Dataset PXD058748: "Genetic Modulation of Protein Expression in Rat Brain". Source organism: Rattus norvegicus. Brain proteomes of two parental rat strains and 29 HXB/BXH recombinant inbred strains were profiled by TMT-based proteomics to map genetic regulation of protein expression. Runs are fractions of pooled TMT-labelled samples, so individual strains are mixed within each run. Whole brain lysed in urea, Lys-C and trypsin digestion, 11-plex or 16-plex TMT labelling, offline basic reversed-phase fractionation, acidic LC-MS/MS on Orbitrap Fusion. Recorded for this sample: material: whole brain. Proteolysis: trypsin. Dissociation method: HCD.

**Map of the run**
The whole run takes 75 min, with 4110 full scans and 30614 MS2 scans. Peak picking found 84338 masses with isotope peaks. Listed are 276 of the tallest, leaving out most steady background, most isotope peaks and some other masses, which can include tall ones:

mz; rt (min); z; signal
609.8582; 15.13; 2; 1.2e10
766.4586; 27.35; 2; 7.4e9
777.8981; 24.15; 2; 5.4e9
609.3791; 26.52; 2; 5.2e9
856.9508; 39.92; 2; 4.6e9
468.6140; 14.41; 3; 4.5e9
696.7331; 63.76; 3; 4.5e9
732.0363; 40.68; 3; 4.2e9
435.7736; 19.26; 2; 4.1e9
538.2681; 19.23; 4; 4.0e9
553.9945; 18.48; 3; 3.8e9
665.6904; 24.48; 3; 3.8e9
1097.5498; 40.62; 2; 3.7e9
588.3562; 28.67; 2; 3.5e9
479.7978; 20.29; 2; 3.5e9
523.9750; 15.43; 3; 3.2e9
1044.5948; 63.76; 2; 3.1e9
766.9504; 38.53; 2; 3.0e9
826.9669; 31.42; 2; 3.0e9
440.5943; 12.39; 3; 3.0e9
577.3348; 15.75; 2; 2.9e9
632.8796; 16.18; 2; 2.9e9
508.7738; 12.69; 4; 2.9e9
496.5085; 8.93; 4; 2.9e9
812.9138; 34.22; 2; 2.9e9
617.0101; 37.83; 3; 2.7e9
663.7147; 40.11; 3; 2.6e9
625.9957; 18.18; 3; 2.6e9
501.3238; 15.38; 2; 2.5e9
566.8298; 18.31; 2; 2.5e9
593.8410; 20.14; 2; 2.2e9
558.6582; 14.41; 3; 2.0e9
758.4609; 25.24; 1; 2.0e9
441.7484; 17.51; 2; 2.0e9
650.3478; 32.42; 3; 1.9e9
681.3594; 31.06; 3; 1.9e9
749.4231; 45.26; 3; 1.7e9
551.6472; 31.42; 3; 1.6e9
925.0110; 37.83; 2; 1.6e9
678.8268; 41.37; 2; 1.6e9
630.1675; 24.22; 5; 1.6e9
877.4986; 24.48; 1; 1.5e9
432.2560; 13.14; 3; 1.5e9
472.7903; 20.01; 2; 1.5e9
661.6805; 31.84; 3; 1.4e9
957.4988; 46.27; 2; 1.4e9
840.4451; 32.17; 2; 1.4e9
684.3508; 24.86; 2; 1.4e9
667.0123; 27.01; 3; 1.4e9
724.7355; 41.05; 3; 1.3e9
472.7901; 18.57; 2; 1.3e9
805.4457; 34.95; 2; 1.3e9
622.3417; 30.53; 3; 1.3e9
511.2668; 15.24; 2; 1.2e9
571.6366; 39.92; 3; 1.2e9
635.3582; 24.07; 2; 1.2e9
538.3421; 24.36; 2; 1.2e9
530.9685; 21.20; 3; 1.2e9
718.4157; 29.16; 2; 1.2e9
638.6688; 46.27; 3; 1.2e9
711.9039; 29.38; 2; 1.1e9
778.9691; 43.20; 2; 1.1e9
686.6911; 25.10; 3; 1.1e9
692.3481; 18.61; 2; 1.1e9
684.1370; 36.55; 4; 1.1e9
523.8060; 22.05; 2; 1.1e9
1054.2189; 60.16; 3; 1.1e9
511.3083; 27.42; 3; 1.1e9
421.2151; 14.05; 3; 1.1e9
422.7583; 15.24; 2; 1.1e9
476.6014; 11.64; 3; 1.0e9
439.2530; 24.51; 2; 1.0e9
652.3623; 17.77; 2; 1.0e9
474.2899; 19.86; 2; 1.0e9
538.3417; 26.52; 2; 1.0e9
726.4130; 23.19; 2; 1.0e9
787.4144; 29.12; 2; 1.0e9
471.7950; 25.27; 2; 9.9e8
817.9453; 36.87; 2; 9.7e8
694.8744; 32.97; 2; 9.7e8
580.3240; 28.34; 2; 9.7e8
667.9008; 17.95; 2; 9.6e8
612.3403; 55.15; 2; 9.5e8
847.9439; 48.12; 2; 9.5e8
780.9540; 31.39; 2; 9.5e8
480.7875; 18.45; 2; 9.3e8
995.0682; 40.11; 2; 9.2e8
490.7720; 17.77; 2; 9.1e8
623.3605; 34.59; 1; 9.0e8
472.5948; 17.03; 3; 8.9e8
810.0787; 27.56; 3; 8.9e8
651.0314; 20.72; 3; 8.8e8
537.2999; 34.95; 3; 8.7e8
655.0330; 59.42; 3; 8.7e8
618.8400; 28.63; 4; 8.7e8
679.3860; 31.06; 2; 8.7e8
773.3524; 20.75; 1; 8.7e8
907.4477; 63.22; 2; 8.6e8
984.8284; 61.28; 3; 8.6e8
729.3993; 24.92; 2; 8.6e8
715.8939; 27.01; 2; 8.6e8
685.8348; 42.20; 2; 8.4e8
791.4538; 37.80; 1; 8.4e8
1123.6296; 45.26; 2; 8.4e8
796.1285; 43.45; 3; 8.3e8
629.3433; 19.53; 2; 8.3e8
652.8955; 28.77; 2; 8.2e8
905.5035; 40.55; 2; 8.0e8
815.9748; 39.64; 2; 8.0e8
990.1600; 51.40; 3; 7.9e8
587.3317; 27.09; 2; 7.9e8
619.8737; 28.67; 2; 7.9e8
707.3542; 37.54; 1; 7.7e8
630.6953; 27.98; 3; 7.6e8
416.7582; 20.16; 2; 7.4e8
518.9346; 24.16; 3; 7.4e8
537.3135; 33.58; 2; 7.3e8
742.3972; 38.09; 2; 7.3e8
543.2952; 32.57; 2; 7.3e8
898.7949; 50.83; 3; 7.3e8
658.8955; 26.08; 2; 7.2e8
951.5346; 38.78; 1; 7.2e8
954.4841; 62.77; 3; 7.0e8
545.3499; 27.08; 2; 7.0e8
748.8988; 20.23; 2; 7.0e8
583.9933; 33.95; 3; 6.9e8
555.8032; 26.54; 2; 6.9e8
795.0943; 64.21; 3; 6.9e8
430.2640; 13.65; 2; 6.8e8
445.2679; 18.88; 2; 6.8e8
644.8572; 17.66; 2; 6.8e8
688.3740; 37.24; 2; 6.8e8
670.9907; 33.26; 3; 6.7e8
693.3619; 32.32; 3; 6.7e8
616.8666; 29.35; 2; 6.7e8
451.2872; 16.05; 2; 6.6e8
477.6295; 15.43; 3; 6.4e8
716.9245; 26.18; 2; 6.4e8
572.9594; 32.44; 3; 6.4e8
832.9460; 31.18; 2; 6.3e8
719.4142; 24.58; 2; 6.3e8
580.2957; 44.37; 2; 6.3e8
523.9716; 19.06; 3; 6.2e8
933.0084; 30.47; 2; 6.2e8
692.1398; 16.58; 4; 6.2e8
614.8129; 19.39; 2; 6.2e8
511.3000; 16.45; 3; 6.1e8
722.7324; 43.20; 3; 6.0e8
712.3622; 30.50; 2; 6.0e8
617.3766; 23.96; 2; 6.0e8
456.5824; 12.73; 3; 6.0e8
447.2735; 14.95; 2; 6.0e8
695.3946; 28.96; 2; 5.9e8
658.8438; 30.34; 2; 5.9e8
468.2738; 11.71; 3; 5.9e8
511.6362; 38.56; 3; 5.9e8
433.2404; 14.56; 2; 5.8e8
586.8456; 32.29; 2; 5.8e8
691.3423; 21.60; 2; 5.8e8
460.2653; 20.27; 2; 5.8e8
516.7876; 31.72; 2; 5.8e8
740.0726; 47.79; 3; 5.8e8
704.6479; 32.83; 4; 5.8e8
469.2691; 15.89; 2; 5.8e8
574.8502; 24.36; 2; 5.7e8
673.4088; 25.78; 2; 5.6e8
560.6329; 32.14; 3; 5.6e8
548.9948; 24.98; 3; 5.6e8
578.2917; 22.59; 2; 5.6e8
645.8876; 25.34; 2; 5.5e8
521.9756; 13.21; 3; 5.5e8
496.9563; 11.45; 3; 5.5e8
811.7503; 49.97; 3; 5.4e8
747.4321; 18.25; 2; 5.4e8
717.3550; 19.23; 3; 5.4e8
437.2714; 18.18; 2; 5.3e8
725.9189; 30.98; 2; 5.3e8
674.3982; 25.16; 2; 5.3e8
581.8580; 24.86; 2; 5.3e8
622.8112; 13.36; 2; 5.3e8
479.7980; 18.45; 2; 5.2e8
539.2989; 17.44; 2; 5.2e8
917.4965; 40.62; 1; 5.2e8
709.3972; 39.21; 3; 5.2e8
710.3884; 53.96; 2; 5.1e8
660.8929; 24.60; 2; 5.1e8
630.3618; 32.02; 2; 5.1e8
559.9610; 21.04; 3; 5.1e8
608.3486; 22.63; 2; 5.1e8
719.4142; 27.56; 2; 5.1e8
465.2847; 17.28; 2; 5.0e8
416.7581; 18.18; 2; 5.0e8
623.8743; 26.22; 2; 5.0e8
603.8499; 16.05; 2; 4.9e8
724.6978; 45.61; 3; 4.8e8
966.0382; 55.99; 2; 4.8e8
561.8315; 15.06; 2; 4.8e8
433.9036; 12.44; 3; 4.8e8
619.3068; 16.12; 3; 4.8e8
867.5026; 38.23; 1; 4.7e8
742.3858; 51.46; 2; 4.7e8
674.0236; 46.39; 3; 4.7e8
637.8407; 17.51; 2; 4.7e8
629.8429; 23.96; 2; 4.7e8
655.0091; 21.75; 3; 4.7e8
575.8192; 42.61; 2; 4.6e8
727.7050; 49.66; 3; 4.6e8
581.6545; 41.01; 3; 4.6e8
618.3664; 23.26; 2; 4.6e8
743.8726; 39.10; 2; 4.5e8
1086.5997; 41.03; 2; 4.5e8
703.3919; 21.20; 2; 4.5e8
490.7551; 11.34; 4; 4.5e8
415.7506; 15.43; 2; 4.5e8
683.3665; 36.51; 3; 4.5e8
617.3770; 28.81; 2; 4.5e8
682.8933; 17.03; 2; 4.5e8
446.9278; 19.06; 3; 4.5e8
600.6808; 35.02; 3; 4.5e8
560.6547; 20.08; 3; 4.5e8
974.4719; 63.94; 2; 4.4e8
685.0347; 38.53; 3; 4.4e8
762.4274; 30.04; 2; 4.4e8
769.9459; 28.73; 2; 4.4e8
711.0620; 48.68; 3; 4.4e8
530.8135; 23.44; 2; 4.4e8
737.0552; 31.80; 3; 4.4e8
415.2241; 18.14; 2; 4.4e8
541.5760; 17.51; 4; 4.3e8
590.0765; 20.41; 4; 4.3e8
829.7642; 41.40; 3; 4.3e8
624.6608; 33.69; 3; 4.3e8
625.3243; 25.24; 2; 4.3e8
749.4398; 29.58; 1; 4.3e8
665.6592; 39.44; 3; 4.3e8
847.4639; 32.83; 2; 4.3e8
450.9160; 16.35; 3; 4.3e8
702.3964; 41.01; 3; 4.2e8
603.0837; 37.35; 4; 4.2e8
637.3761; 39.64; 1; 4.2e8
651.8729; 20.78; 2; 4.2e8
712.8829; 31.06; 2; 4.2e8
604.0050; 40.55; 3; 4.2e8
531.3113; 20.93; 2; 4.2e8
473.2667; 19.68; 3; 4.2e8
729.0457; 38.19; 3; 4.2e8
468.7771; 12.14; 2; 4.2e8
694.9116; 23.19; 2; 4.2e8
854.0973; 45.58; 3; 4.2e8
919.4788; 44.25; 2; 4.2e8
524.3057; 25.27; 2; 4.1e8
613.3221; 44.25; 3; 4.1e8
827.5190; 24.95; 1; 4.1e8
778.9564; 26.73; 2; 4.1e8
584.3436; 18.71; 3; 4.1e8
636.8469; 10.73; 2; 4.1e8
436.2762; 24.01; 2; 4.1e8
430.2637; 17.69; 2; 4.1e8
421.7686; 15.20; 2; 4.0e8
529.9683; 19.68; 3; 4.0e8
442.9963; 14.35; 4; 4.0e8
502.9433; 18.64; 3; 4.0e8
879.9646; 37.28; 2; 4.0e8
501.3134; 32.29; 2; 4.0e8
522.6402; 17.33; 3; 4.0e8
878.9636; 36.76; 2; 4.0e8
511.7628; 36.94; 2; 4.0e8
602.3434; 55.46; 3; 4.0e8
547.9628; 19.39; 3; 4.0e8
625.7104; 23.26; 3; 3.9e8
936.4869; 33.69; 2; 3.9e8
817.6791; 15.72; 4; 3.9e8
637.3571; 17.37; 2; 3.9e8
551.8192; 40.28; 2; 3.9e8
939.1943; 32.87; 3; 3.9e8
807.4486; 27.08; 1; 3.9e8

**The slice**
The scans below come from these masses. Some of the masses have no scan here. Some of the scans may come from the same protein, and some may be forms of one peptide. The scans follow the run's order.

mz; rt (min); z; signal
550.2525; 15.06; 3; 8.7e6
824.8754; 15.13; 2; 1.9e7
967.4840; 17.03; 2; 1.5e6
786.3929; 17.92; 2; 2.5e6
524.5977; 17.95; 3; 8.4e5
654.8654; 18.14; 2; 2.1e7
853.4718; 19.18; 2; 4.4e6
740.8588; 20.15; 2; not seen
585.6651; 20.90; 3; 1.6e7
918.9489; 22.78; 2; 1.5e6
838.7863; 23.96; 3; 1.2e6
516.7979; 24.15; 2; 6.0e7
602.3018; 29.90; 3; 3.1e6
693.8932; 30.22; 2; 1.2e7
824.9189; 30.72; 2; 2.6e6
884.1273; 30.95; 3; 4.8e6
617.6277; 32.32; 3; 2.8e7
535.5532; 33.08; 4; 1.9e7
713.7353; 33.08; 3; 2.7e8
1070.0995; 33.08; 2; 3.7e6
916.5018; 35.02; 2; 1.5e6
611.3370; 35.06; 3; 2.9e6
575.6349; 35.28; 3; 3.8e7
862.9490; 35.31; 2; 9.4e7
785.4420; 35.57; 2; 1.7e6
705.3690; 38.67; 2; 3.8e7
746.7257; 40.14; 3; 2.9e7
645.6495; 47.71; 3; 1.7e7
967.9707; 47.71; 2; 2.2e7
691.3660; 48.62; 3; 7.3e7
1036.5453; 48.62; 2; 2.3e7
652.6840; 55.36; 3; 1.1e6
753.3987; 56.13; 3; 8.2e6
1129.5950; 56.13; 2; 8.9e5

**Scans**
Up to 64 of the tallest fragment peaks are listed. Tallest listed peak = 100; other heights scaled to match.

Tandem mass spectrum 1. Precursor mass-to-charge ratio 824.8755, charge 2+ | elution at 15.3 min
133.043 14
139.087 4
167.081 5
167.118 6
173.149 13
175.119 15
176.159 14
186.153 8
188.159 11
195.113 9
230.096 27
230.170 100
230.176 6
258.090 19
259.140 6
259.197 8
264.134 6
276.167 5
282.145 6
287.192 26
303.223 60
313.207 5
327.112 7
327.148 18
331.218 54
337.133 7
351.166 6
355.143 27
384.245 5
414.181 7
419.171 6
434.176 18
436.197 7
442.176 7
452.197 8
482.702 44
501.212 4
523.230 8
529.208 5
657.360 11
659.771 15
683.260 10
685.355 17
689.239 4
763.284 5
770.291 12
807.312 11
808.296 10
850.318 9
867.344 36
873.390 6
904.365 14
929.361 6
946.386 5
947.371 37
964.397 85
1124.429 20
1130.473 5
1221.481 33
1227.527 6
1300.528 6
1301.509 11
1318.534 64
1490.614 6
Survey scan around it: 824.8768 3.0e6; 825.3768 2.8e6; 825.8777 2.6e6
Annotation: y1+ (175.119), y2+ (276.167), y3+ (436.197), y4+ (523.230), y5+ (683.260), y6+ (770.291), y7+ (867.344), y7++ (434.176), y8+ (964.397), y8++ (482.702), y9+ (1124.429), y10+ (1221.481), y11+ (1318.534), y11++ (659.771), b1+ (331.218), b4+ (685.355), y2-NH3+ (259.140), y3-NH3+ (419.171), y7-NH3+ (850.318), y8-H2O+ (946.386), y8-NH3+ (947.371), y11-H2O+ (1300.528), y11-NH3+ (1301.509), a1+ (303.223), a4+ (657.360), int(PP-CO) (167.118), int(PP) (195.113), int(PC(+57.02)-CO) (230.096), int(PC(+57.02)) (258.090), int(PPS-H2O) (264.134), int(PPS) (282.145), int(PPC(+57.02)) (355.143), int(C(+57.02)PPS) (442.176), int(PPC(+57.02)P) (452.197), int(PPSC(+57.02)S) (529.208), int(PPSC(+57.02)SC(+57.02)) (689.239), C(cam) immonium (133.043), intact tag (230.170)
Candidate: (+229.16)-TPPC(+57.02)PPSC(+57.02)SC(+57.02)TR
Chance of being right: 99%

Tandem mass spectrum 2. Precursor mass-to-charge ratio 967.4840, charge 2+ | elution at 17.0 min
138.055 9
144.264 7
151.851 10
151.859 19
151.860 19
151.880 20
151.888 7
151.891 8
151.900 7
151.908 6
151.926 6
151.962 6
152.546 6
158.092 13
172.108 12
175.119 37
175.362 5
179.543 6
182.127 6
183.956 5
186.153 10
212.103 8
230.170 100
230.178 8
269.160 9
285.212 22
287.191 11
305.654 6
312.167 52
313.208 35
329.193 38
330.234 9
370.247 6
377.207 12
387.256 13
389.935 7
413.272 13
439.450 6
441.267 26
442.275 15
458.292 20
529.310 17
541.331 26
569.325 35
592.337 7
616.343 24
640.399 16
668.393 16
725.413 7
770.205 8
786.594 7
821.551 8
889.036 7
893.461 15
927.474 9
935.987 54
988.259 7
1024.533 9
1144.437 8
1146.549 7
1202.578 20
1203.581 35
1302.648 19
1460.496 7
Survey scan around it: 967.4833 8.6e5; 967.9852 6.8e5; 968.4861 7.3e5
Annotation: y1+ (175.119), y3+ (329.193), y4+ (442.275), y5+ (529.310), y6+ (616.343), y13+ (1202.578), b1+ (377.207), y1-NH3+ (158.092), y3-NH3+ (312.167), b2-CH4SO+ (441.267), b3-CH4SO+ (569.325), b4-CH4SO+ (668.393), b5-CH4SO+ (725.413), b9-CH4SO+ (1024.533), intact tag (230.170)
Candidate: (+229.16)-M(+15.99)QQVGGGGQTESSLPGR
Chance of being right: 90%

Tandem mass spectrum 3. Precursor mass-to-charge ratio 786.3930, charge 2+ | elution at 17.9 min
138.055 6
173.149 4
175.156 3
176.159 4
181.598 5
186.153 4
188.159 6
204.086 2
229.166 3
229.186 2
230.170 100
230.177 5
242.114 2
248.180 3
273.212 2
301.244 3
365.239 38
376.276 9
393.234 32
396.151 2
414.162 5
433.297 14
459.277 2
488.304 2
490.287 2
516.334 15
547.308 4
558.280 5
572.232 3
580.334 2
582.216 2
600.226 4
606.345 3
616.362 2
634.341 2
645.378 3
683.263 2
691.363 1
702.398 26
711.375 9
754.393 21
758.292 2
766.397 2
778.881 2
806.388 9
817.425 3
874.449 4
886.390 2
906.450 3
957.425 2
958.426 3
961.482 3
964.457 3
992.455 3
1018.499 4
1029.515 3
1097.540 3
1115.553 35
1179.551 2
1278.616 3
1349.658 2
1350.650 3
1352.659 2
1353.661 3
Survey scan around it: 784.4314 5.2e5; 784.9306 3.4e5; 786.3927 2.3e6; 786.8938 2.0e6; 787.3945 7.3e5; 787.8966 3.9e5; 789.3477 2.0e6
Annotation: y1+ (376.276), y2+ (433.297), y3+ (580.334), y5+ (766.397), y10+ (1179.551), b1+ (393.234), b2+ (490.287), b3+ (547.308), b4+ (634.341), b5+ (691.363), b6+ (806.388), b8+ (992.455), y3-CH4SO+ (516.334), y4-CH4SO+ (645.378), y5-CH4SO+ (702.398), y6-CH4SO+ (817.425), y7-CH4SO+ (874.449), y8-CH4SO+ (961.482), y9-CH4SO+ (1018.499), y10-CH4SO+ (1115.553), a1+ (365.239), a4+ (606.345), a8+ (964.457), p-CH4SO++ (754.393), int(PGS) (242.114), int(PGSGD) (414.162), intact tag (230.170)
Candidate: (+229.16)-YPGSGDGEM(+15.99)GK(+229.16)
Chance of being right: 99%

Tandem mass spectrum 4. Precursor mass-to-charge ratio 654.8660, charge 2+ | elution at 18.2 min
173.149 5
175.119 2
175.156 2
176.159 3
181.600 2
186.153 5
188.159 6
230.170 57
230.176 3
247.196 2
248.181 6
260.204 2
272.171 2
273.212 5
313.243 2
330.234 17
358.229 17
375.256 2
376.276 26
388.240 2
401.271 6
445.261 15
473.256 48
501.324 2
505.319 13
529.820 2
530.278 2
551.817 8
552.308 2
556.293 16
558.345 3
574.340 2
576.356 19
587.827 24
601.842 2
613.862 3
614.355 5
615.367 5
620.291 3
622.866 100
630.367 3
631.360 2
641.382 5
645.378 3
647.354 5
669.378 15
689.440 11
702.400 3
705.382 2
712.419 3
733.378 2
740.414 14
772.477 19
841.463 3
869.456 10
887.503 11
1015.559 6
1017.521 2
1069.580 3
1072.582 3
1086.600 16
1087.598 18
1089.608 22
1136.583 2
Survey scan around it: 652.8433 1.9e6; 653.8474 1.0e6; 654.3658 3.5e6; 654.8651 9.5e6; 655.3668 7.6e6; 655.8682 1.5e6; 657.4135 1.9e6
Annotation: y1+ (376.276), y2+ (505.319), y3+ (576.356), y4+ (689.440), b1+ (358.229), b2+ (473.256), b3+ (620.291), b4+ (733.378), y3-H2O+ (558.345), y5-CH4SO+ (772.477), y6-CH4SO+ (887.503), b3-CH4SO+ (556.293), b4-CH4SO+ (669.378), b5-CH4SO+ (740.414), b6-CH4SO+ (869.456), a1+ (330.234), a2+ (445.261), a4+ (705.382), p-CH4SO++ (622.866), intact tag (230.170)
Candidate: (+229.16)-QDM(+15.99)LAEK(+229.16)
Chance of being right: 99%

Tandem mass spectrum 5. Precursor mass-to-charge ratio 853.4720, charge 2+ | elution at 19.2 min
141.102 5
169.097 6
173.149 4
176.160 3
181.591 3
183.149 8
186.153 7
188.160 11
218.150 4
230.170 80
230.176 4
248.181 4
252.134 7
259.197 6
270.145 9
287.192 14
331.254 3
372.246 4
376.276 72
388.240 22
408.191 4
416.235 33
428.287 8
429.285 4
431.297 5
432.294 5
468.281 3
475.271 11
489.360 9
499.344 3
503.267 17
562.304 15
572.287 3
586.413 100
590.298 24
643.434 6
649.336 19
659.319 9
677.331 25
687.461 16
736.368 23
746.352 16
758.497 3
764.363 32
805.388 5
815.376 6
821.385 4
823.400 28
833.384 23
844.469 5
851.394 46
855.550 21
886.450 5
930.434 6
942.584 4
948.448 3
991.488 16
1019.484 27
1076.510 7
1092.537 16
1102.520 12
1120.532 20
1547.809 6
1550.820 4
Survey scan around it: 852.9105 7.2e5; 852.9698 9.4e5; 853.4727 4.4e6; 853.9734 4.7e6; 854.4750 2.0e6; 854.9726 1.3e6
Annotation: y1+ (376.276), y2+ (489.360), y3+ (586.413), y4+ (687.461), y5+ (758.497), y6+ (855.550), y7+ (942.584), b1+ (287.192), b2+ (416.235), b3+ (503.267), b4+ (590.298), b5+ (677.331), b6+ (764.363), b7+ (851.394), b8+ (948.448), b9+ (1019.484), b10+ (1120.532), b4-H2O+ (572.287), b5-H2O+ (659.319), b6-H2O+ (746.352), b7-H2O+ (833.384), b8-H2O+ (930.434), b10-H2O+ (1102.520), a1+ (259.197), a2+ (388.240), a3+ (475.271), a4+ (562.304), a5+ (649.336), a6+ (736.368), a7+ (823.400), a9+ (991.488), a10+ (1092.537), p-H2O++ (844.469), int(PA-CO) (141.102), int(PA) (169.097), int(PAT-H2O) (252.134), int(PAT) (270.145), intact tag (230.170)
Candidate: (+229.16)-GESSSSSPATPIK(+229.16)
Chance of being right: 99%

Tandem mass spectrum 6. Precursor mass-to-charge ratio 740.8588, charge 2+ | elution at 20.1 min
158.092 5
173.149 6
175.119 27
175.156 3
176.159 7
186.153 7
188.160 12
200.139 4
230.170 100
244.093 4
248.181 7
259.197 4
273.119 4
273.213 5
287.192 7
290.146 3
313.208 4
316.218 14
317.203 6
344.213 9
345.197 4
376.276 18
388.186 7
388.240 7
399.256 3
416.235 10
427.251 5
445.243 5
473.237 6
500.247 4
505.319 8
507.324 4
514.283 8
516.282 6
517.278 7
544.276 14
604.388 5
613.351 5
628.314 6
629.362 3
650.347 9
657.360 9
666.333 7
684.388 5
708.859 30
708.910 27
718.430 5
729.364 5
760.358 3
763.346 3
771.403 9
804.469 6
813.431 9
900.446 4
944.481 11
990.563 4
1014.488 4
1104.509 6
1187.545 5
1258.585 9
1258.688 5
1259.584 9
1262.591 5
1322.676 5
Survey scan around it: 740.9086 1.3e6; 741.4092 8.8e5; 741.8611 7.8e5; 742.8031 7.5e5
Annotation: y1+ (175.119), y2+ (290.146), y4+ (517.278), y6+ (760.358), y8+ (944.481), y9+ (1104.509), y1-NH3+ (158.092), y2-NH3+ (273.119), y4-NH3+ (500.247), b2-CH4SO+ (473.237), b3-CH4SO+ (544.276), b4-CH4SO+ (657.360), b5-CH4SO+ (771.403), b6-CH4SO+ (900.446), b7-CH4SO+ (1014.488), p-CH4SO++ (708.859), intact tag (230.170)
Candidate: (+229.16)-M(+15.99)C(+57.02)ALNENIDR
Chance of being right: 90%

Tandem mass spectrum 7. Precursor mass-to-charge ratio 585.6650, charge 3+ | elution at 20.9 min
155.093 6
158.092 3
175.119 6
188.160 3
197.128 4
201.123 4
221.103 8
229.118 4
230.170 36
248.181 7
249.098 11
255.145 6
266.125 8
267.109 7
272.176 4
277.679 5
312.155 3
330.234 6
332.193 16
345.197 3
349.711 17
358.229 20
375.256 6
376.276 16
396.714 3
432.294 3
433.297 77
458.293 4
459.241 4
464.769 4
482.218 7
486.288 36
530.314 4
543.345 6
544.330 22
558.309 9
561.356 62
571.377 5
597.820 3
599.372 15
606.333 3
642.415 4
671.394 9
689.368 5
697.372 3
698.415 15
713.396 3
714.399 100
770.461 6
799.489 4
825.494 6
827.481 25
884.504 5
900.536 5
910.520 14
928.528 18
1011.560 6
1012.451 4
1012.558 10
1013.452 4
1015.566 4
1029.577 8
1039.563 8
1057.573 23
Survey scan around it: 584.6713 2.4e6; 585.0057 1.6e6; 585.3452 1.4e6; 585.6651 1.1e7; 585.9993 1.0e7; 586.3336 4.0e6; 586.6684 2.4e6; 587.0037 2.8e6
Annotation: y1+ (376.276), y2+ (433.297), y3+ (561.356), y4+ (698.415), y4++ (349.711), b1+ (358.229), b2+ (486.288), b3+ (599.372), b4+ (714.399), b5+ (827.481), b6+ (928.528), b7+ (1057.573), b8++ (597.820), y3-H2O+ (543.345), y3-NH3+ (544.330), b4-NH3+ (697.372), b6-H2O+ (910.520), b7-H2O+ (1039.563), a1+ (330.234), a2+ (458.293), a3+ (571.377), a5+ (799.489), a6+ (900.536), a7+ (1029.577), int(LD-CO) (201.123), int(LD) (229.118), int(EH-H2O) (249.098), int(HQ) (266.125), int(EH) (267.109), intact tag (230.170)
Candidate: (+229.16)-QQLDLTEHQGK(+229.16)
Chance of being right: 99%

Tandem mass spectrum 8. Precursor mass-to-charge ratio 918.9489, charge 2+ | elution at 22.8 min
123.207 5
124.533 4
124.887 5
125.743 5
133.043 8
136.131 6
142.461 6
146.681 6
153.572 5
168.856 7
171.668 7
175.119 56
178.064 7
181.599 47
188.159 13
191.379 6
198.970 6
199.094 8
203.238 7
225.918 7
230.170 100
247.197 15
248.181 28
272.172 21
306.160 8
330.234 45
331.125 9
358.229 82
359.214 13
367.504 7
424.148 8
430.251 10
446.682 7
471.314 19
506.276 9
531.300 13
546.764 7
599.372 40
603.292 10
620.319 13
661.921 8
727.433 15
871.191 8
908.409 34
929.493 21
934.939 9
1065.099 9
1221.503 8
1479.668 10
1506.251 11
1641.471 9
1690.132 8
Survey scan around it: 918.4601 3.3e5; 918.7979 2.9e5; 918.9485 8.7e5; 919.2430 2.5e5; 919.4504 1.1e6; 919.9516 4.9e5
Annotation: y1+ (175.119), y2+ (306.160), y4+ (506.276), y5+ (620.319), y7+ (908.409), y12+ (1479.668), b1+ (358.229), b2+ (471.314), b3+ (599.372), b4+ (727.433), b6+ (929.493), y5-NH3+ (603.292), y10-NH3+ (1221.503), a1+ (330.234), int(QSD) (331.125), C(cam) immonium (133.043), intact tag (230.170)
Candidate: (+229.16)-QLQQSDC(+57.02)QNSLMR
Chance of being right: 99%

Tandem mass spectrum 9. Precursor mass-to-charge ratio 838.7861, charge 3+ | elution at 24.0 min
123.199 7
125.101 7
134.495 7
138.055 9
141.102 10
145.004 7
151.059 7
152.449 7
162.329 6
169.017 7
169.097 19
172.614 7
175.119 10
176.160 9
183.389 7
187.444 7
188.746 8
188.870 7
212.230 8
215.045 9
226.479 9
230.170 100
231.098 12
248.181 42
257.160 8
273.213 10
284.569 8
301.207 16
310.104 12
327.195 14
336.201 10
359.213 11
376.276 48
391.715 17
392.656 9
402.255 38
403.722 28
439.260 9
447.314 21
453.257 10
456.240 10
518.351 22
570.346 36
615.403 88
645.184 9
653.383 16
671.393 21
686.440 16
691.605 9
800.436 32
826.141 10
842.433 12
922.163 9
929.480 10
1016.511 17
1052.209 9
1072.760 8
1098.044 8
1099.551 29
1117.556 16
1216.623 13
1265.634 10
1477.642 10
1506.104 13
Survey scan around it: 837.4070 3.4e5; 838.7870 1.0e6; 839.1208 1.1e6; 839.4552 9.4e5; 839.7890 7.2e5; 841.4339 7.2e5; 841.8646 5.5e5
Annotation: y1+ (376.276), y2+ (447.314), y3+ (518.351), y4+ (615.403), y5+ (686.440), b1+ (301.207), b2+ (402.255), b4+ (570.346), b5+ (671.393), b6+ (800.436), b7+ (929.480), b8+ (1016.511), b9+ (1117.556), b10+ (1216.623), b5-H2O+ (653.383), b9-H2O+ (1099.551), a1+ (273.213), int(PA-CO) (141.102), int(PA) (169.097), int(TE) (231.098), intact tag (230.170)
Candidate: (+229.16)-ATPATEESTVPAAQSSAAPAAK(+229.16)
Chance of being right: 99%

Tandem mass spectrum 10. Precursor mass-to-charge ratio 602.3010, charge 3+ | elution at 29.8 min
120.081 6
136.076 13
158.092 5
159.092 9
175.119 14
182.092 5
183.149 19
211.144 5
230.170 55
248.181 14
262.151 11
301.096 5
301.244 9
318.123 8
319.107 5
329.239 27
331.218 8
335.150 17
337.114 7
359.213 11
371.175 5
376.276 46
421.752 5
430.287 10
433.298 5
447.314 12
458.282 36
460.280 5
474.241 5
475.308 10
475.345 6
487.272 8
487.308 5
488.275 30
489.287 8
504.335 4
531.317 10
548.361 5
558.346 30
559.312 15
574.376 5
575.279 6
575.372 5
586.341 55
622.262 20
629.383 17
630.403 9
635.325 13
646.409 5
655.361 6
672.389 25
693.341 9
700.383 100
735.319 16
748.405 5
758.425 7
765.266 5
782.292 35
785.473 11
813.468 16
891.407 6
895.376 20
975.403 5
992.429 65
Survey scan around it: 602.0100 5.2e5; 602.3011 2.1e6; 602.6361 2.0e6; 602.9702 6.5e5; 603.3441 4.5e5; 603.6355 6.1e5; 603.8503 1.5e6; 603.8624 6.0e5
Annotation: y1+ (175.119), y2+ (335.150), y5+ (622.262), y6+ (782.292), y7+ (895.376), y8+ (992.429), b1+ (329.239), b2+ (458.282), b3+ (586.341), b4+ (700.383), b5+ (813.468), y1-NH3+ (158.092), y2-NH3+ (318.123), y6-NH3+ (765.266), y8-NH3+ (975.403), a1+ (301.244), a2+ (430.287), a3+ (558.346), a4+ (672.389), a5+ (785.473), int(LP-CO) (183.149), int(LP) (211.144), int(C(+57.02)GT-H2O) (301.096), int(C(+57.02)GT) (319.107), int(PLC(+57.02)) (371.175), intact tag (230.170)
Candidate: (+229.16)-VEQNLPLC(+57.02)GTEC(+57.02)R
Chance of being right: 99%

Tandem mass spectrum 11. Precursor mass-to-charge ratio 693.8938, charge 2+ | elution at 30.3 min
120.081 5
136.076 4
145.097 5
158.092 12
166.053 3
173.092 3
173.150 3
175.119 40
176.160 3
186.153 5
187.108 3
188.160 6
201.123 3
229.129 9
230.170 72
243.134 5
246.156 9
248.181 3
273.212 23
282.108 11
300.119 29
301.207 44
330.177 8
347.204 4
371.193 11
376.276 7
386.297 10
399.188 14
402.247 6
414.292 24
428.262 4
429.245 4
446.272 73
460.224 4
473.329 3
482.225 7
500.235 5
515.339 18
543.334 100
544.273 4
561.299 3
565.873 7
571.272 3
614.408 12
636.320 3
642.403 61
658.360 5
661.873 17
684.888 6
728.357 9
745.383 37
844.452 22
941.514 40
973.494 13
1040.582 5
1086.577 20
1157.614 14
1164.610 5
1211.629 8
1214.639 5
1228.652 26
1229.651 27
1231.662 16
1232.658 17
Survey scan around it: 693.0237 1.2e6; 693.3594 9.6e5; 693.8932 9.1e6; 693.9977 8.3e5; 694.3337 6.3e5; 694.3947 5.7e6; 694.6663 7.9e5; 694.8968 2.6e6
Annotation: y1+ (175.119), y2+ (246.156), y3+ (347.204), y4+ (446.272), y5+ (561.299), y7+ (745.383), y8+ (844.452), y9+ (973.494), y10+ (1086.577), b1+ (301.207), b2+ (414.292), b3+ (543.334), b4+ (642.403), b7+ (941.514), b8+ (1040.582), y1-NH3+ (158.092), y2-NH3+ (229.129), y3-NH3+ (330.177), y4-H2O+ (428.262), y4-NH3+ (429.245), y5-NH3+ (544.273), y7-NH3+ (728.357), a1+ (273.212), a2+ (386.297), a3+ (515.339), a4+ (614.408), p-H2O++ (684.888), int(TA-CO) (145.097), int(TA) (173.092), int(VT) (201.123), int(LE) (243.134), int(PSD-H2O) (282.108), int(PSD) (300.119), int(VPSD) (399.188), int(PSDVT) (500.235), int(PSDVTA) (571.272), intact tag (230.170)
Candidate: (+229.16)-ALEVPSDVTAR
Chance of being right: 99%

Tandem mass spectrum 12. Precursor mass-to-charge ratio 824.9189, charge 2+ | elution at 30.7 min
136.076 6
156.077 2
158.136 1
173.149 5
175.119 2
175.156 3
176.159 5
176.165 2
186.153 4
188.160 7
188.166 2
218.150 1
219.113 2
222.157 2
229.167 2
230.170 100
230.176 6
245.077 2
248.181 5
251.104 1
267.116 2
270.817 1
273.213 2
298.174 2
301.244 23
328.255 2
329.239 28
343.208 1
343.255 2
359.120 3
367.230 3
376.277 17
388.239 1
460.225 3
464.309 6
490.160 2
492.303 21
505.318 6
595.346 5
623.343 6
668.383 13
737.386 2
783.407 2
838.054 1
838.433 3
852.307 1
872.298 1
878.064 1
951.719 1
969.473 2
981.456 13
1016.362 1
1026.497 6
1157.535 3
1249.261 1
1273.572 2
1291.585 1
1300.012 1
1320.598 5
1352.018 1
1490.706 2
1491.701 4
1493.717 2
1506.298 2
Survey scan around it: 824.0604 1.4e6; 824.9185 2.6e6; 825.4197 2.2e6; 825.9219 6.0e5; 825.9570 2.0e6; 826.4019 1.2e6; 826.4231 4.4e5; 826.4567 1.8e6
Annotation: y1+ (376.277), y2+ (505.318), y3+ (668.383), y4+ (783.407), y6+ (969.473), y7+ (1026.497), y8+ (1157.535), y9+ (1320.598), b1+ (329.239), b2+ (492.303), b3+ (623.343), b5+ (737.386), b7+ (981.456), b9+ (1273.572), a1+ (301.244), a2+ (464.309), a3+ (595.346), int(ED) (245.077), int(GGED) (359.120), Y immonium (136.076), intact tag (230.170)
Candidate: (+229.16)-VYMGGEDYEK(+229.16)
Chance of being right: 99%

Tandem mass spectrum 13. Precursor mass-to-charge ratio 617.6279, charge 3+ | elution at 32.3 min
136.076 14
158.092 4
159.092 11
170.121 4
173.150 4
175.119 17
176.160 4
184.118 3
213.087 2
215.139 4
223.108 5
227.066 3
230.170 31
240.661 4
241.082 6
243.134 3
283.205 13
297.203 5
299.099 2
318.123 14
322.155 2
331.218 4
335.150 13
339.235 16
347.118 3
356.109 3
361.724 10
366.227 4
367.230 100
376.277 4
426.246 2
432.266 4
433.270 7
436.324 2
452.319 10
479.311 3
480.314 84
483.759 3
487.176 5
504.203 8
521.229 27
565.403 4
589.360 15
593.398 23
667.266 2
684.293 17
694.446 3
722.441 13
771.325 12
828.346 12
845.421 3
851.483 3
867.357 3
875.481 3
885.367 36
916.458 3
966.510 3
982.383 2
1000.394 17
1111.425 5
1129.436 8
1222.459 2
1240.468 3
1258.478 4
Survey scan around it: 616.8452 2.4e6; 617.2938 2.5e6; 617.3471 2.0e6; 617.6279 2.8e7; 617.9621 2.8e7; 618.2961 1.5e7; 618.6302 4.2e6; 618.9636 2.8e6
Annotation: y1+ (175.119), y2+ (335.150), y3+ (521.229), y4+ (684.293), y5+ (771.325), y6+ (828.346), y7+ (885.367), y8+ (1000.394), y9+ (1129.436), y10+ (1258.478), b1+ (367.230), b1++ (184.118), b2+ (480.314), b2++ (240.661), b3+ (593.398), b3++ (297.203), b4+ (722.441), b4++ (361.724), b5+ (851.483), b5++ (426.246), b6+ (966.510), b6++ (483.759), y1-NH3+ (158.092), y2-NH3+ (318.123), y3-NH3+ (504.203), y4-NH3+ (667.266), y7-H2O+ (867.357), y8-H2O+ (982.383), y9-H2O+ (1111.425), y10-H2O+ (1240.468), a1+ (339.235), a2+ (452.319), a3+ (565.403), a4+ (694.446), int(LE-CO) (215.139), int(LE) (243.134), int(WC(+57.02)) (347.118), Y immonium (136.076), W immonium (159.092), intact tag (230.170)
Candidate: (+229.16)-HLLEEDGGSYWC(+57.02)R
Chance of being right: 99%

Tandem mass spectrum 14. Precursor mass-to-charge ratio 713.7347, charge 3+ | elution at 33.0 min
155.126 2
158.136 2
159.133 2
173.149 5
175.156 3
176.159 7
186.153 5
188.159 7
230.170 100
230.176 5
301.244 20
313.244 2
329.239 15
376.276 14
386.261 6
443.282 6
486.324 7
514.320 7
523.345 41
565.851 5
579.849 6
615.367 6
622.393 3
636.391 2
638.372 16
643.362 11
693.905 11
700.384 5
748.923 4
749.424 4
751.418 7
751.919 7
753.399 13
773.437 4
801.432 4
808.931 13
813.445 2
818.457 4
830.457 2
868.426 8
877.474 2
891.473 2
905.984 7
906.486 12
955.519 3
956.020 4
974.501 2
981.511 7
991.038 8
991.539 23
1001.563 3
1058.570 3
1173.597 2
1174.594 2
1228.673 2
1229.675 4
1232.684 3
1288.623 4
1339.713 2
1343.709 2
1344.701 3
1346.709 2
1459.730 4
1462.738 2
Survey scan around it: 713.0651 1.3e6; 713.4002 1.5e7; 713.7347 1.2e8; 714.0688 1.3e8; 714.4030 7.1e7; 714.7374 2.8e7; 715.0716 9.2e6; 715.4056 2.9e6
Annotation: y1+ (376.276), y2+ (523.345), y3+ (638.372), y4+ (753.399), y5+ (868.426), y6+ (981.511), y9++ (748.923), y10++ (813.445), y12++ (877.474), y13++ (905.984), b1+ (329.239), b2+ (386.261), b3+ (443.282), b4+ (514.320), b5+ (643.362), b6+ (700.384), b7+ (801.432), b8++ (579.849), b9++ (636.391), b10++ (693.905), b11++ (751.418), b12++ (808.931), a1+ (301.244), a4+ (486.324), a5+ (615.367), a7+ (773.437), intact tag (230.170), y9++ M+1 (749.424), b11++ M+1 (751.919), y13++ M+1 (906.486)
Candidate: (+229.16)-VGGAEGTK(+229.16)LDDDFK(+229.16)
Chance of being right: 99%

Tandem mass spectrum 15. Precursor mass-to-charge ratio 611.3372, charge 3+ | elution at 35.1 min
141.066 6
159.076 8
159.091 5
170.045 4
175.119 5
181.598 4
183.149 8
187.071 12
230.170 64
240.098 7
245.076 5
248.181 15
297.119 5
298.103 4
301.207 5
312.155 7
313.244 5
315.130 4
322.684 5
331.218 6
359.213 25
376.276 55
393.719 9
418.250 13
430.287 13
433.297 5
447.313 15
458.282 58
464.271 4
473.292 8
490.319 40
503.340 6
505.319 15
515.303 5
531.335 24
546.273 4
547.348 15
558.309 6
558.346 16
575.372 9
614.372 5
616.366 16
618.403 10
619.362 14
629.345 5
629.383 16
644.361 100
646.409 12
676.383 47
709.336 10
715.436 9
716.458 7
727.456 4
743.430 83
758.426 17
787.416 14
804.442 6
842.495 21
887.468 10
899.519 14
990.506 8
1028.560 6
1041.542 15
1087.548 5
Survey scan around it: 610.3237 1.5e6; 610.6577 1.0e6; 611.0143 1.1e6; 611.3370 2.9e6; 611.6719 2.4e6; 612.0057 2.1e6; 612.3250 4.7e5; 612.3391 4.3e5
Annotation: y1+ (376.276), y2+ (490.319), y3+ (619.362), y4+ (676.383), y5+ (804.442), y7+ (990.506), b1+ (359.213), b2+ (458.282), b3+ (644.361), b4+ (743.430), b5+ (842.495), b6+ (899.519), b7+ (1028.560), y2-NH3+ (473.292), y5-NH3+ (787.416), y5-H2O++ (393.719), a1+ (331.218), a2+ (430.287), a3+ (616.366), a4+ (715.436), int(GE-CO) (159.076), int(GE) (187.071), int(GEQ-H2O) (297.119), int(GEQ) (315.130), W immonium (159.091), intact tag (230.170)
Candidate: (+229.16)-EVWVVGEQGENK(+229.16)
Chance of being right: 99%

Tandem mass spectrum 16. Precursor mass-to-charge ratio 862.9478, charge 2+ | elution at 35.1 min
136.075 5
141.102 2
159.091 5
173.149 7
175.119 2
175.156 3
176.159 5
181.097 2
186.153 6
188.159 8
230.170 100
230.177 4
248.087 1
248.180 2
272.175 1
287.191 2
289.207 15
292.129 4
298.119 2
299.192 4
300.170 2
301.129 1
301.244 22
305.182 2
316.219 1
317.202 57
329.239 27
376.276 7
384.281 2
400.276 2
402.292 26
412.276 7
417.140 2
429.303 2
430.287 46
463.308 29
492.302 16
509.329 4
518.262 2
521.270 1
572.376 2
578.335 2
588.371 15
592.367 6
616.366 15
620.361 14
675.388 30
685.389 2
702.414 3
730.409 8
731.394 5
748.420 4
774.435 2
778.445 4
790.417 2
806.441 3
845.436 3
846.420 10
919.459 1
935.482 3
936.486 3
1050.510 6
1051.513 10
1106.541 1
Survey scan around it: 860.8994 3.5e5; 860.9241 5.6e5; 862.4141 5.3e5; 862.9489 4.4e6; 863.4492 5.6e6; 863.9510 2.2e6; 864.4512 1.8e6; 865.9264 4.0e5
Annotation: y1+ (376.276), y2+ (463.308), y3+ (578.335), y4+ (675.388), y5+ (790.417), y6+ (919.459), b1+ (329.239), b2+ (492.302), b3+ (620.361), b4+ (806.441), b5+ (935.482), b6+ (1050.510), a1+ (301.244), a3+ (592.367), a4+ (778.445), Y immonium (136.075), W immonium (159.091), intact tag (230.170)
Candidate: (+229.16)-VYQWEDPDSK(+229.16)
Chance of being right: 99%

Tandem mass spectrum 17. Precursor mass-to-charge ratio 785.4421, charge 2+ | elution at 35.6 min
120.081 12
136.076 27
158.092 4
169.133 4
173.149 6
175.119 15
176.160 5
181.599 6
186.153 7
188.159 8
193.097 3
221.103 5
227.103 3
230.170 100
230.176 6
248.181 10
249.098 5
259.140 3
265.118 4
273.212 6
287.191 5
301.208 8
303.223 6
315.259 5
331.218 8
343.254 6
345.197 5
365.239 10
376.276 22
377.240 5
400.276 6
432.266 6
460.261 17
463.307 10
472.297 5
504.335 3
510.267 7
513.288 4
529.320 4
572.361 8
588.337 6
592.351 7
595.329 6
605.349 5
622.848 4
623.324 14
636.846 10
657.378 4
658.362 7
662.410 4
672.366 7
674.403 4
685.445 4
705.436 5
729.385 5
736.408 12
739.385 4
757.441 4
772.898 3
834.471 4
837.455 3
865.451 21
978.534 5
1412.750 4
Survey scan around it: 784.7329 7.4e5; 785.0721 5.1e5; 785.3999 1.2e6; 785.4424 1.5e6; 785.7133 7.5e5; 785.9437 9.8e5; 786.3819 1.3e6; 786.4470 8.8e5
Annotation: y1+ (376.276), y2+ (463.307), y3+ (592.351), y4+ (705.436), y5+ (834.471), b1+ (331.218), b2+ (460.261), b3+ (623.324), b4+ (736.408), b5+ (865.451), b6+ (978.534), a1+ (303.223), a2+ (432.266), a3+ (595.329), a5+ (837.455), Y immonium (136.076), intact tag (230.170)
Candidate: (+229.16)-TEYLEIESK(+229.16)
Chance of being right: 99%

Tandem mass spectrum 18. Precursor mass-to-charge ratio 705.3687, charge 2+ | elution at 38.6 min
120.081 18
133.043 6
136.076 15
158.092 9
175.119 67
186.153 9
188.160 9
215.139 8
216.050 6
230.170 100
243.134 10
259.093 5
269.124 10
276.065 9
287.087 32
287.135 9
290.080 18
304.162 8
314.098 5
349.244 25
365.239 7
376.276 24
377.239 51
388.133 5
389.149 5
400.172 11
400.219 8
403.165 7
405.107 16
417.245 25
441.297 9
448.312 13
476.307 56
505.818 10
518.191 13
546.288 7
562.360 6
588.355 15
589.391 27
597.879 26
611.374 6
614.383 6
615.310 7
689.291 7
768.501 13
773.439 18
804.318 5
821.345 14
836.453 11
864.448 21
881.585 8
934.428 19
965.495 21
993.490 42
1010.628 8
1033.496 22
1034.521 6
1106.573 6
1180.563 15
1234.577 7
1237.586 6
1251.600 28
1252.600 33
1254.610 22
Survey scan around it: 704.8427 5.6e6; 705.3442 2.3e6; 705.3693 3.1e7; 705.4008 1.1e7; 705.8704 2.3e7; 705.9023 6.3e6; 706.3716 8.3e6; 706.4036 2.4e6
Annotation: y1+ (175.119), y2+ (304.162), y3+ (417.245), y4+ (546.288), y6+ (821.345), y7+ (934.428), y8+ (1033.496), b1+ (377.239), b2+ (476.307), b3+ (589.391), b5+ (864.448), b6+ (993.490), b7+ (1106.573), y1-NH3+ (158.092), y2-NH3+ (287.135), y3-NH3+ (400.219), y5-NH3+ (689.291), y6-NH3+ (804.318), a1+ (349.244), a2+ (448.312), a5+ (836.453), a6+ (965.495), int(EI-CO) (215.139), int(EI) (243.134), int(DC(+57.02)) (276.065), int(C(+57.02)E) (290.080), int(IDC(+57.02)) (389.149), int(C(+57.02)EI) (403.165), int(DC(+57.02)E) (405.107), int(IDC(+57.02)E) (518.191), F immonium (120.081), C(cam) immonium (133.043), intact tag (230.170)
Candidate: (+229.16)-FVIDC(+57.02)EIER
Chance of being right: 99%

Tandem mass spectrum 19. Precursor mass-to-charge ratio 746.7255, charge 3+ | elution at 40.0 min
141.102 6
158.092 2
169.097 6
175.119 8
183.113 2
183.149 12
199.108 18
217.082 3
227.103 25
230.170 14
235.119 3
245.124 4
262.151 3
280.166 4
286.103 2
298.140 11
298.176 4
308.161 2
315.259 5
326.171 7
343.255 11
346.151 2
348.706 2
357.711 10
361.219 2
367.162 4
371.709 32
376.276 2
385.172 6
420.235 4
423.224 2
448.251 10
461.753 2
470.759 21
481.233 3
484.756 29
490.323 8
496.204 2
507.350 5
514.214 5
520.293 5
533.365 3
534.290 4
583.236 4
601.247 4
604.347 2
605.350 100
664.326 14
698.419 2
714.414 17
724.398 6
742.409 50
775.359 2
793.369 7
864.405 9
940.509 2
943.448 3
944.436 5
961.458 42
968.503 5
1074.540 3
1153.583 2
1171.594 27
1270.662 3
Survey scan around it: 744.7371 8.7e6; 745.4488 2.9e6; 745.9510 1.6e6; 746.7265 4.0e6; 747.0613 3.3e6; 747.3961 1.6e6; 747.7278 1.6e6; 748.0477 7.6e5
Annotation: y1+ (175.119), y2+ (262.151), y3+ (361.219), y4+ (448.251), y6+ (664.326), y7+ (793.369), y8+ (864.405), y9+ (961.458), y9++ (481.233), y10+ (1074.540), y11+ (1171.594), y12+ (1270.662), b1+ (343.255), b2+ (490.323), b3+ (605.350), b4+ (742.409), b4++ (371.709), b5++ (420.235), b6+ (968.503), b6++ (484.756), b7++ (534.290), y1-NH3+ (158.092), y2-NH3+ (245.124), y7-H2O+ (775.359), y9-H2O+ (943.448), y9-NH3+ (944.436), y11-H2O+ (1153.583), b4-H2O+ (724.398), a1+ (315.259), a4+ (714.414), a6+ (940.509), int(PA-CO) (141.102), int(PA) (169.097), int(PE-CO) (199.108), int(ES) (217.082), int(PE) (227.103), int(HP) (235.119), int(PAE) (298.140), int(PEV-H2O) (308.161), int(PEV) (326.171), int(PAES) (385.172), int(PEVP) (423.224), int(PAESE) (514.214), int(PAESES) (601.247), intact tag (230.170)
Candidate: (+229.16)-LFDHPEVPIPAESESVSR
Chance of being right: 99%

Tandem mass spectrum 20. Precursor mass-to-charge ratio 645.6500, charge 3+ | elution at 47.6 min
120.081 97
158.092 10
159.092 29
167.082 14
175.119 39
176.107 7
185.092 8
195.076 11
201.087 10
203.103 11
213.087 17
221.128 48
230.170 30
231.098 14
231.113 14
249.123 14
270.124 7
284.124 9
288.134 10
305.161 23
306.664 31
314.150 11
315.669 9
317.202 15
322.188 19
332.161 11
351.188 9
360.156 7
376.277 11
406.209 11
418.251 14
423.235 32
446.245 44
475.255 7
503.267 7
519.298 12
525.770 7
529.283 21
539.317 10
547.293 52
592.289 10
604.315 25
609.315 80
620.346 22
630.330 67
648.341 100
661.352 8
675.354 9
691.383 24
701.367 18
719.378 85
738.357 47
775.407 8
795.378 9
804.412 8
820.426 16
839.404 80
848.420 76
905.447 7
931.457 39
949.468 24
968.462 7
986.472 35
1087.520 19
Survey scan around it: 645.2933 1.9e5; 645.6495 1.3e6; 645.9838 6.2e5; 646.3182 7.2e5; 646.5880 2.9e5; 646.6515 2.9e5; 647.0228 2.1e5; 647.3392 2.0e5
Annotation: y1+ (175.119), y2+ (322.188), y3+ (423.235), y4+ (609.315), y4++ (305.161), y5+ (738.357), y6+ (839.404), y7+ (986.472), y8+ (1087.520), b1+ (317.202), b2+ (446.245), b3+ (547.293), b4+ (648.341), b5+ (719.378), b6+ (848.420), b7+ (949.468), y1-NH3+ (158.092), y3-NH3+ (406.209), y4-NH3+ (592.289), y7-H2O+ (968.462), b3-H2O+ (529.283), b4-H2O+ (630.330), b5-H2O+ (701.367), b7-H2O+ (931.457), a2+ (418.251), a3+ (519.298), a4+ (620.346), a5+ (691.383), a6+ (820.426), int(TT-H2O) (185.092), int(AE) (201.087), int(TT) (203.103), int(ET-H2O) (213.087), int(TF-CO) (221.128), int(ET) (231.098), int(TF-H2O) (231.113), int(TF) (249.123), int(WT-H2O) (270.124), int(WT) (288.134), F immonium (120.081), W immonium (159.092), intact tag (230.170)
Candidate: (+229.16)-SETTAETFTEWTFR
Chance of being right: 99%

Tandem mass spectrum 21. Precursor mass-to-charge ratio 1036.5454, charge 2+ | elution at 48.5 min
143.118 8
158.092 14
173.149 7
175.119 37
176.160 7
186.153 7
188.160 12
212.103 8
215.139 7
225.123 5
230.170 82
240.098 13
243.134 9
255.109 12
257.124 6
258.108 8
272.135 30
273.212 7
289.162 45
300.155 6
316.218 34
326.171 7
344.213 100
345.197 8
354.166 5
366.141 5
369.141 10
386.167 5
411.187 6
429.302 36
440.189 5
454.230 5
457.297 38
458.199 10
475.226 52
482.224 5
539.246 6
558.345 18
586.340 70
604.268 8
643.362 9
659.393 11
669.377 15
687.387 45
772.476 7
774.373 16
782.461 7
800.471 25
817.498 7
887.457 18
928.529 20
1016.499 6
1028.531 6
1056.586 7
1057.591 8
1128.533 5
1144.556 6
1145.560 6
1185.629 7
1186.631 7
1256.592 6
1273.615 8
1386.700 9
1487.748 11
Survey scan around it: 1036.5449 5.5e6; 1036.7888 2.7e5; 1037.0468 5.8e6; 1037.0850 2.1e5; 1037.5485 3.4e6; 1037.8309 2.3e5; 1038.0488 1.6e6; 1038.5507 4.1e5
Annotation: y1+ (175.119), y2+ (289.162), y4+ (475.226), y5+ (604.268), y7+ (774.373), y8+ (887.457), y9+ (1016.499), y10+ (1144.556), b1+ (344.213), b2+ (457.297), b3+ (586.340), b4+ (687.387), b5+ (800.471), b6+ (928.529), b7+ (1056.586), b8+ (1185.629), y1-NH3+ (158.092), y2-NH3+ (272.135), y4-NH3+ (458.199), b4-H2O+ (669.377), b5-H2O+ (782.461), a1+ (316.218), a2+ (429.302), a3+ (558.345), a4+ (659.393), a5+ (772.476), int(TL) (215.139), int(LE-H2O) (225.123), int(QE-H2O) (240.098), int(LE) (243.134), int(QQ) (257.124), int(QE) (258.108), int(ELG) (300.155), int(QQE) (386.167), intact tag (230.170), b7+ M+1 (1057.591), y10+ M+1 (1145.560), b8+ M+1 (1186.631)
Candidate: (+229.16)-NLETLQQELGIEGENR
Chance of being right: 99%

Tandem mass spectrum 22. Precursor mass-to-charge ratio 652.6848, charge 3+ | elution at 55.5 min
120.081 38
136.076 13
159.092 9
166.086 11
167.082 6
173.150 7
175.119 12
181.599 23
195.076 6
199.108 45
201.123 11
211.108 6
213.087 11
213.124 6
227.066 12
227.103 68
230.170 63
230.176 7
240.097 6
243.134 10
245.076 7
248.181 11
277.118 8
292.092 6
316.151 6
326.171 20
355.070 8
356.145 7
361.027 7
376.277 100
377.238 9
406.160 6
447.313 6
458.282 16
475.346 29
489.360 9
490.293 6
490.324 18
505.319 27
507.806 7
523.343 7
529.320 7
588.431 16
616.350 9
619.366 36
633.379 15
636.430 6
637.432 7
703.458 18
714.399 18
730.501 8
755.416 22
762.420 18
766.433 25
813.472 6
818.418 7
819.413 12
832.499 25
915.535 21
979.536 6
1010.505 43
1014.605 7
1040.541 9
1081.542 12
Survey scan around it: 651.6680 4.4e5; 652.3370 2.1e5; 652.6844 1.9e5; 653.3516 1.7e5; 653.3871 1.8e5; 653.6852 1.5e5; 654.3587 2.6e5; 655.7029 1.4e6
Annotation: y1+ (376.277), y2+ (505.319), y3+ (633.379), y4+ (762.420), b1+ (377.238), b2+ (490.324), b3+ (619.366), b4+ (766.433), b6+ (1010.505), b7+ (1081.542), y3-NH3+ (616.350), int(EFE) (406.160), F immonium (120.081), intact tag (230.170)
Candidate: (+229.16)-FIEFEDALEQEK(+229.16)
Chance of being right: 99%

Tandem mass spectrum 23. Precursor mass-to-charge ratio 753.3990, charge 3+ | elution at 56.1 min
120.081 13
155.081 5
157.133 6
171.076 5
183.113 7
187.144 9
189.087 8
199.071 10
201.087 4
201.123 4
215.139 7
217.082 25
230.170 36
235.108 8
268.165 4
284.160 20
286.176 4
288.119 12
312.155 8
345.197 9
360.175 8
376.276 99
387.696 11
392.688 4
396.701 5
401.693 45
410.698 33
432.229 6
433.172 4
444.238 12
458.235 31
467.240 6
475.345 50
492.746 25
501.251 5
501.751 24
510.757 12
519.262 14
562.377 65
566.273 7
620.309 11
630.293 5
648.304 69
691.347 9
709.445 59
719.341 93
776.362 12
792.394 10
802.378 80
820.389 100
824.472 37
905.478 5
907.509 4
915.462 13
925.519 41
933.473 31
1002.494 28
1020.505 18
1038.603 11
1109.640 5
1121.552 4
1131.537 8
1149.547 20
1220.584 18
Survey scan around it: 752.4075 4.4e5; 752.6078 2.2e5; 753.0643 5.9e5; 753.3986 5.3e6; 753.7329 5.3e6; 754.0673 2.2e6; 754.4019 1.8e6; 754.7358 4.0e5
Annotation: y1+ (376.276), y2+ (475.345), y3+ (562.377), y4+ (709.445), y5+ (824.472), y6+ (925.519), y7+ (1038.603), y8+ (1109.640), b1+ (345.197), b2+ (432.229), b3+ (519.262), b4+ (648.304), b5+ (719.341), b6+ (820.389), b7+ (933.473), b8+ (1020.505), b9+ (1149.547), b10+ (1220.584), y6-H2O+ (907.509), y15-NH3++ (905.478), b3-H2O+ (501.251), b4-H2O+ (630.293), b6-H2O+ (802.378), b7-H2O+ (915.462), b8-H2O+ (1002.494), b9-H2O+ (1131.537), a4+ (620.309), a5+ (691.347), a6+ (792.394), a9+ (1121.552), int(LS-H2O) (183.113), int(TL-CO) (187.144), int(SE-CO) (189.087), int(SE-H2O) (199.071), int(EA) (201.087), int(LS) (201.123), int(TL) (215.139), int(SE) (217.082), int(FS) (235.108), int(ATL-H2O) (268.165), int(ATL) (286.176), int(SEA) (288.119), F immonium (120.081), intact tag (230.170)
Candidate: (+229.16)-DSSEATLSEALTDFSVK(+229.16)
Chance of being right: 99%

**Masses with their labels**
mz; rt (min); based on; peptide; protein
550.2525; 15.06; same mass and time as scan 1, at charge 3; (+229.16)-TPPC(+57.02)PPSC(+57.02)SC(+57.02)TR; Lgi3
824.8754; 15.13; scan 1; (+229.16)-TPPC(+57.02)PPSC(+57.02)SC(+57.02)TR; Lgi3
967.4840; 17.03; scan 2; (+229.16)-M(+15.99)QQVGGGGQTESSLPGR; Mapk8ip3
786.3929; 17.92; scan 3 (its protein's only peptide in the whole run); (+229.16)-YPGSGDGEM(+15.99)GK(+229.16); Gmds (rests on one peptide)
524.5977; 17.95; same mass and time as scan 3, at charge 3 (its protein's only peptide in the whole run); (+229.16)-YPGSGDGEM(+15.99)GK(+229.16); Gmds (rests on one peptide)
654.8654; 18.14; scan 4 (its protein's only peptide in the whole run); (+229.16)-QDM(+15.99)LAEK(+229.16); Gnal (rests on one peptide)
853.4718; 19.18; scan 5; (+229.16)-GESSSSSPATPIK(+229.16); Golga3
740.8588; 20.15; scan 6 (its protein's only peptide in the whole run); (+229.16)-M(+15.99)C(+57.02)ALNENIDR; Pank1 (rests on one peptide)
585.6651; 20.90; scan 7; (+229.16)-QQLDLTEHQGK(+229.16); Golga3
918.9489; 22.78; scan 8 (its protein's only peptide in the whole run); (+229.16)-QLQQSDC(+57.02)QNSLMR; Dock10 (rests on one peptide)
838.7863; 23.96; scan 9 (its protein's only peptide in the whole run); (+229.16)-ATPATEESTVPAAQSSAAPAAK(+229.16); Camkv (rests on one peptide)
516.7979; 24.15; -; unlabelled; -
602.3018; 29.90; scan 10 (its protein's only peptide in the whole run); (+229.16)-VEQNLPLC(+57.02)GTEC(+57.02)R; Aar2 (rests on one peptide)
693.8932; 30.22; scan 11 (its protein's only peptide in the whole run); (+229.16)-ALEVPSDVTAR; Grb14 (rests on one peptide)
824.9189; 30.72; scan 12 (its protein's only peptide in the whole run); (+229.16)-VYMGGEDYEK(+229.16); Inmt (rests on one peptide)
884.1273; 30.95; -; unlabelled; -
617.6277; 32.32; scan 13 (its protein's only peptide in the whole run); (+229.16)-HLLEEDGGSYWC(+57.02)R; Emb (rests on one peptide)
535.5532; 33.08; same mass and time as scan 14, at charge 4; (+229.16)-VGGAEGTK(+229.16)LDDDFK(+229.16); Sh3gl2
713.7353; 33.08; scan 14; (+229.16)-VGGAEGTK(+229.16)LDDDFK(+229.16); Sh3gl2
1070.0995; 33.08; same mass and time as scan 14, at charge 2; (+229.16)-VGGAEGTK(+229.16)LDDDFK(+229.16); Sh3gl2
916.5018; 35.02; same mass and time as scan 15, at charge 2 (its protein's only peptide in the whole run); (+229.16)-EVWVVGEQGENK(+229.16); Uevld (rests on one peptide)
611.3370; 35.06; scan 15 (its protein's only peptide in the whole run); (+229.16)-EVWVVGEQGENK(+229.16); Uevld (rests on one peptide)
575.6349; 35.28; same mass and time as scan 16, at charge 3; (+229.16)-VYQWEDPDSK(+229.16); Fasn
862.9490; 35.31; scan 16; (+229.16)-VYQWEDPDSK(+229.16); Fasn
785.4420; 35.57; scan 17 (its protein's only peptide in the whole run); (+229.16)-TEYLEIESK(+229.16); Adgre1 (rests on one peptide)
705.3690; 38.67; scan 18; (+229.16)-FVIDC(+57.02)EIER; Gria4
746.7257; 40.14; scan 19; (+229.16)-LFDHPEVPIPAESESVSR; Fasn
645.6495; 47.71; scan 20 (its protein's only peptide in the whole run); (+229.16)-SETTAETFTEWTFR; Scn1b (rests on one peptide)
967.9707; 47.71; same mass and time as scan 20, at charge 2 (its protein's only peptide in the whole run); (+229.16)-SETTAETFTEWTFR; Scn1b (rests on one peptide)
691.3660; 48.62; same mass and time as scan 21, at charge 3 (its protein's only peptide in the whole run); (+229.16)-NLETLQQELGIEGENR; Afg3l2 (rests on one peptide)
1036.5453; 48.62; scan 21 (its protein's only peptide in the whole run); (+229.16)-NLETLQQELGIEGENR; Afg3l2 (rests on one peptide)
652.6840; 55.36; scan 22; (+229.16)-FIEFEDALEQEK(+229.16); Mapk8ip3
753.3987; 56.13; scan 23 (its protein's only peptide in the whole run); (+229.16)-DSSEATLSEALTDFSVK(+229.16); Serping1 (rests on one peptide)
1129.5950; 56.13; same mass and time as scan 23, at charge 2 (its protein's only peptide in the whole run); (+229.16)-DSSEATLSEALTDFSVK(+229.16); Serping1 (rests on one peptide)

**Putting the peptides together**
- Scans 2 and 22: 2 peptides of C-Jun-amino-terminal kinase-interacting protein 3 (Mapk8ip3, E9PSK7). These scans cover residues 108-119 and 184-200 of its 1322 residues.
- Scans 5 and 7: 2 peptides of Golgin A3 (Golga3, D3ZLD5). These scans cover residues 1301-1311 and 1382-1394 of its 1487 residues.
- Scans 16 and 19: 2 peptides of Fatty acid synthase (Fasn, P12785). These scans cover residues 958-985 of its 2505 residues.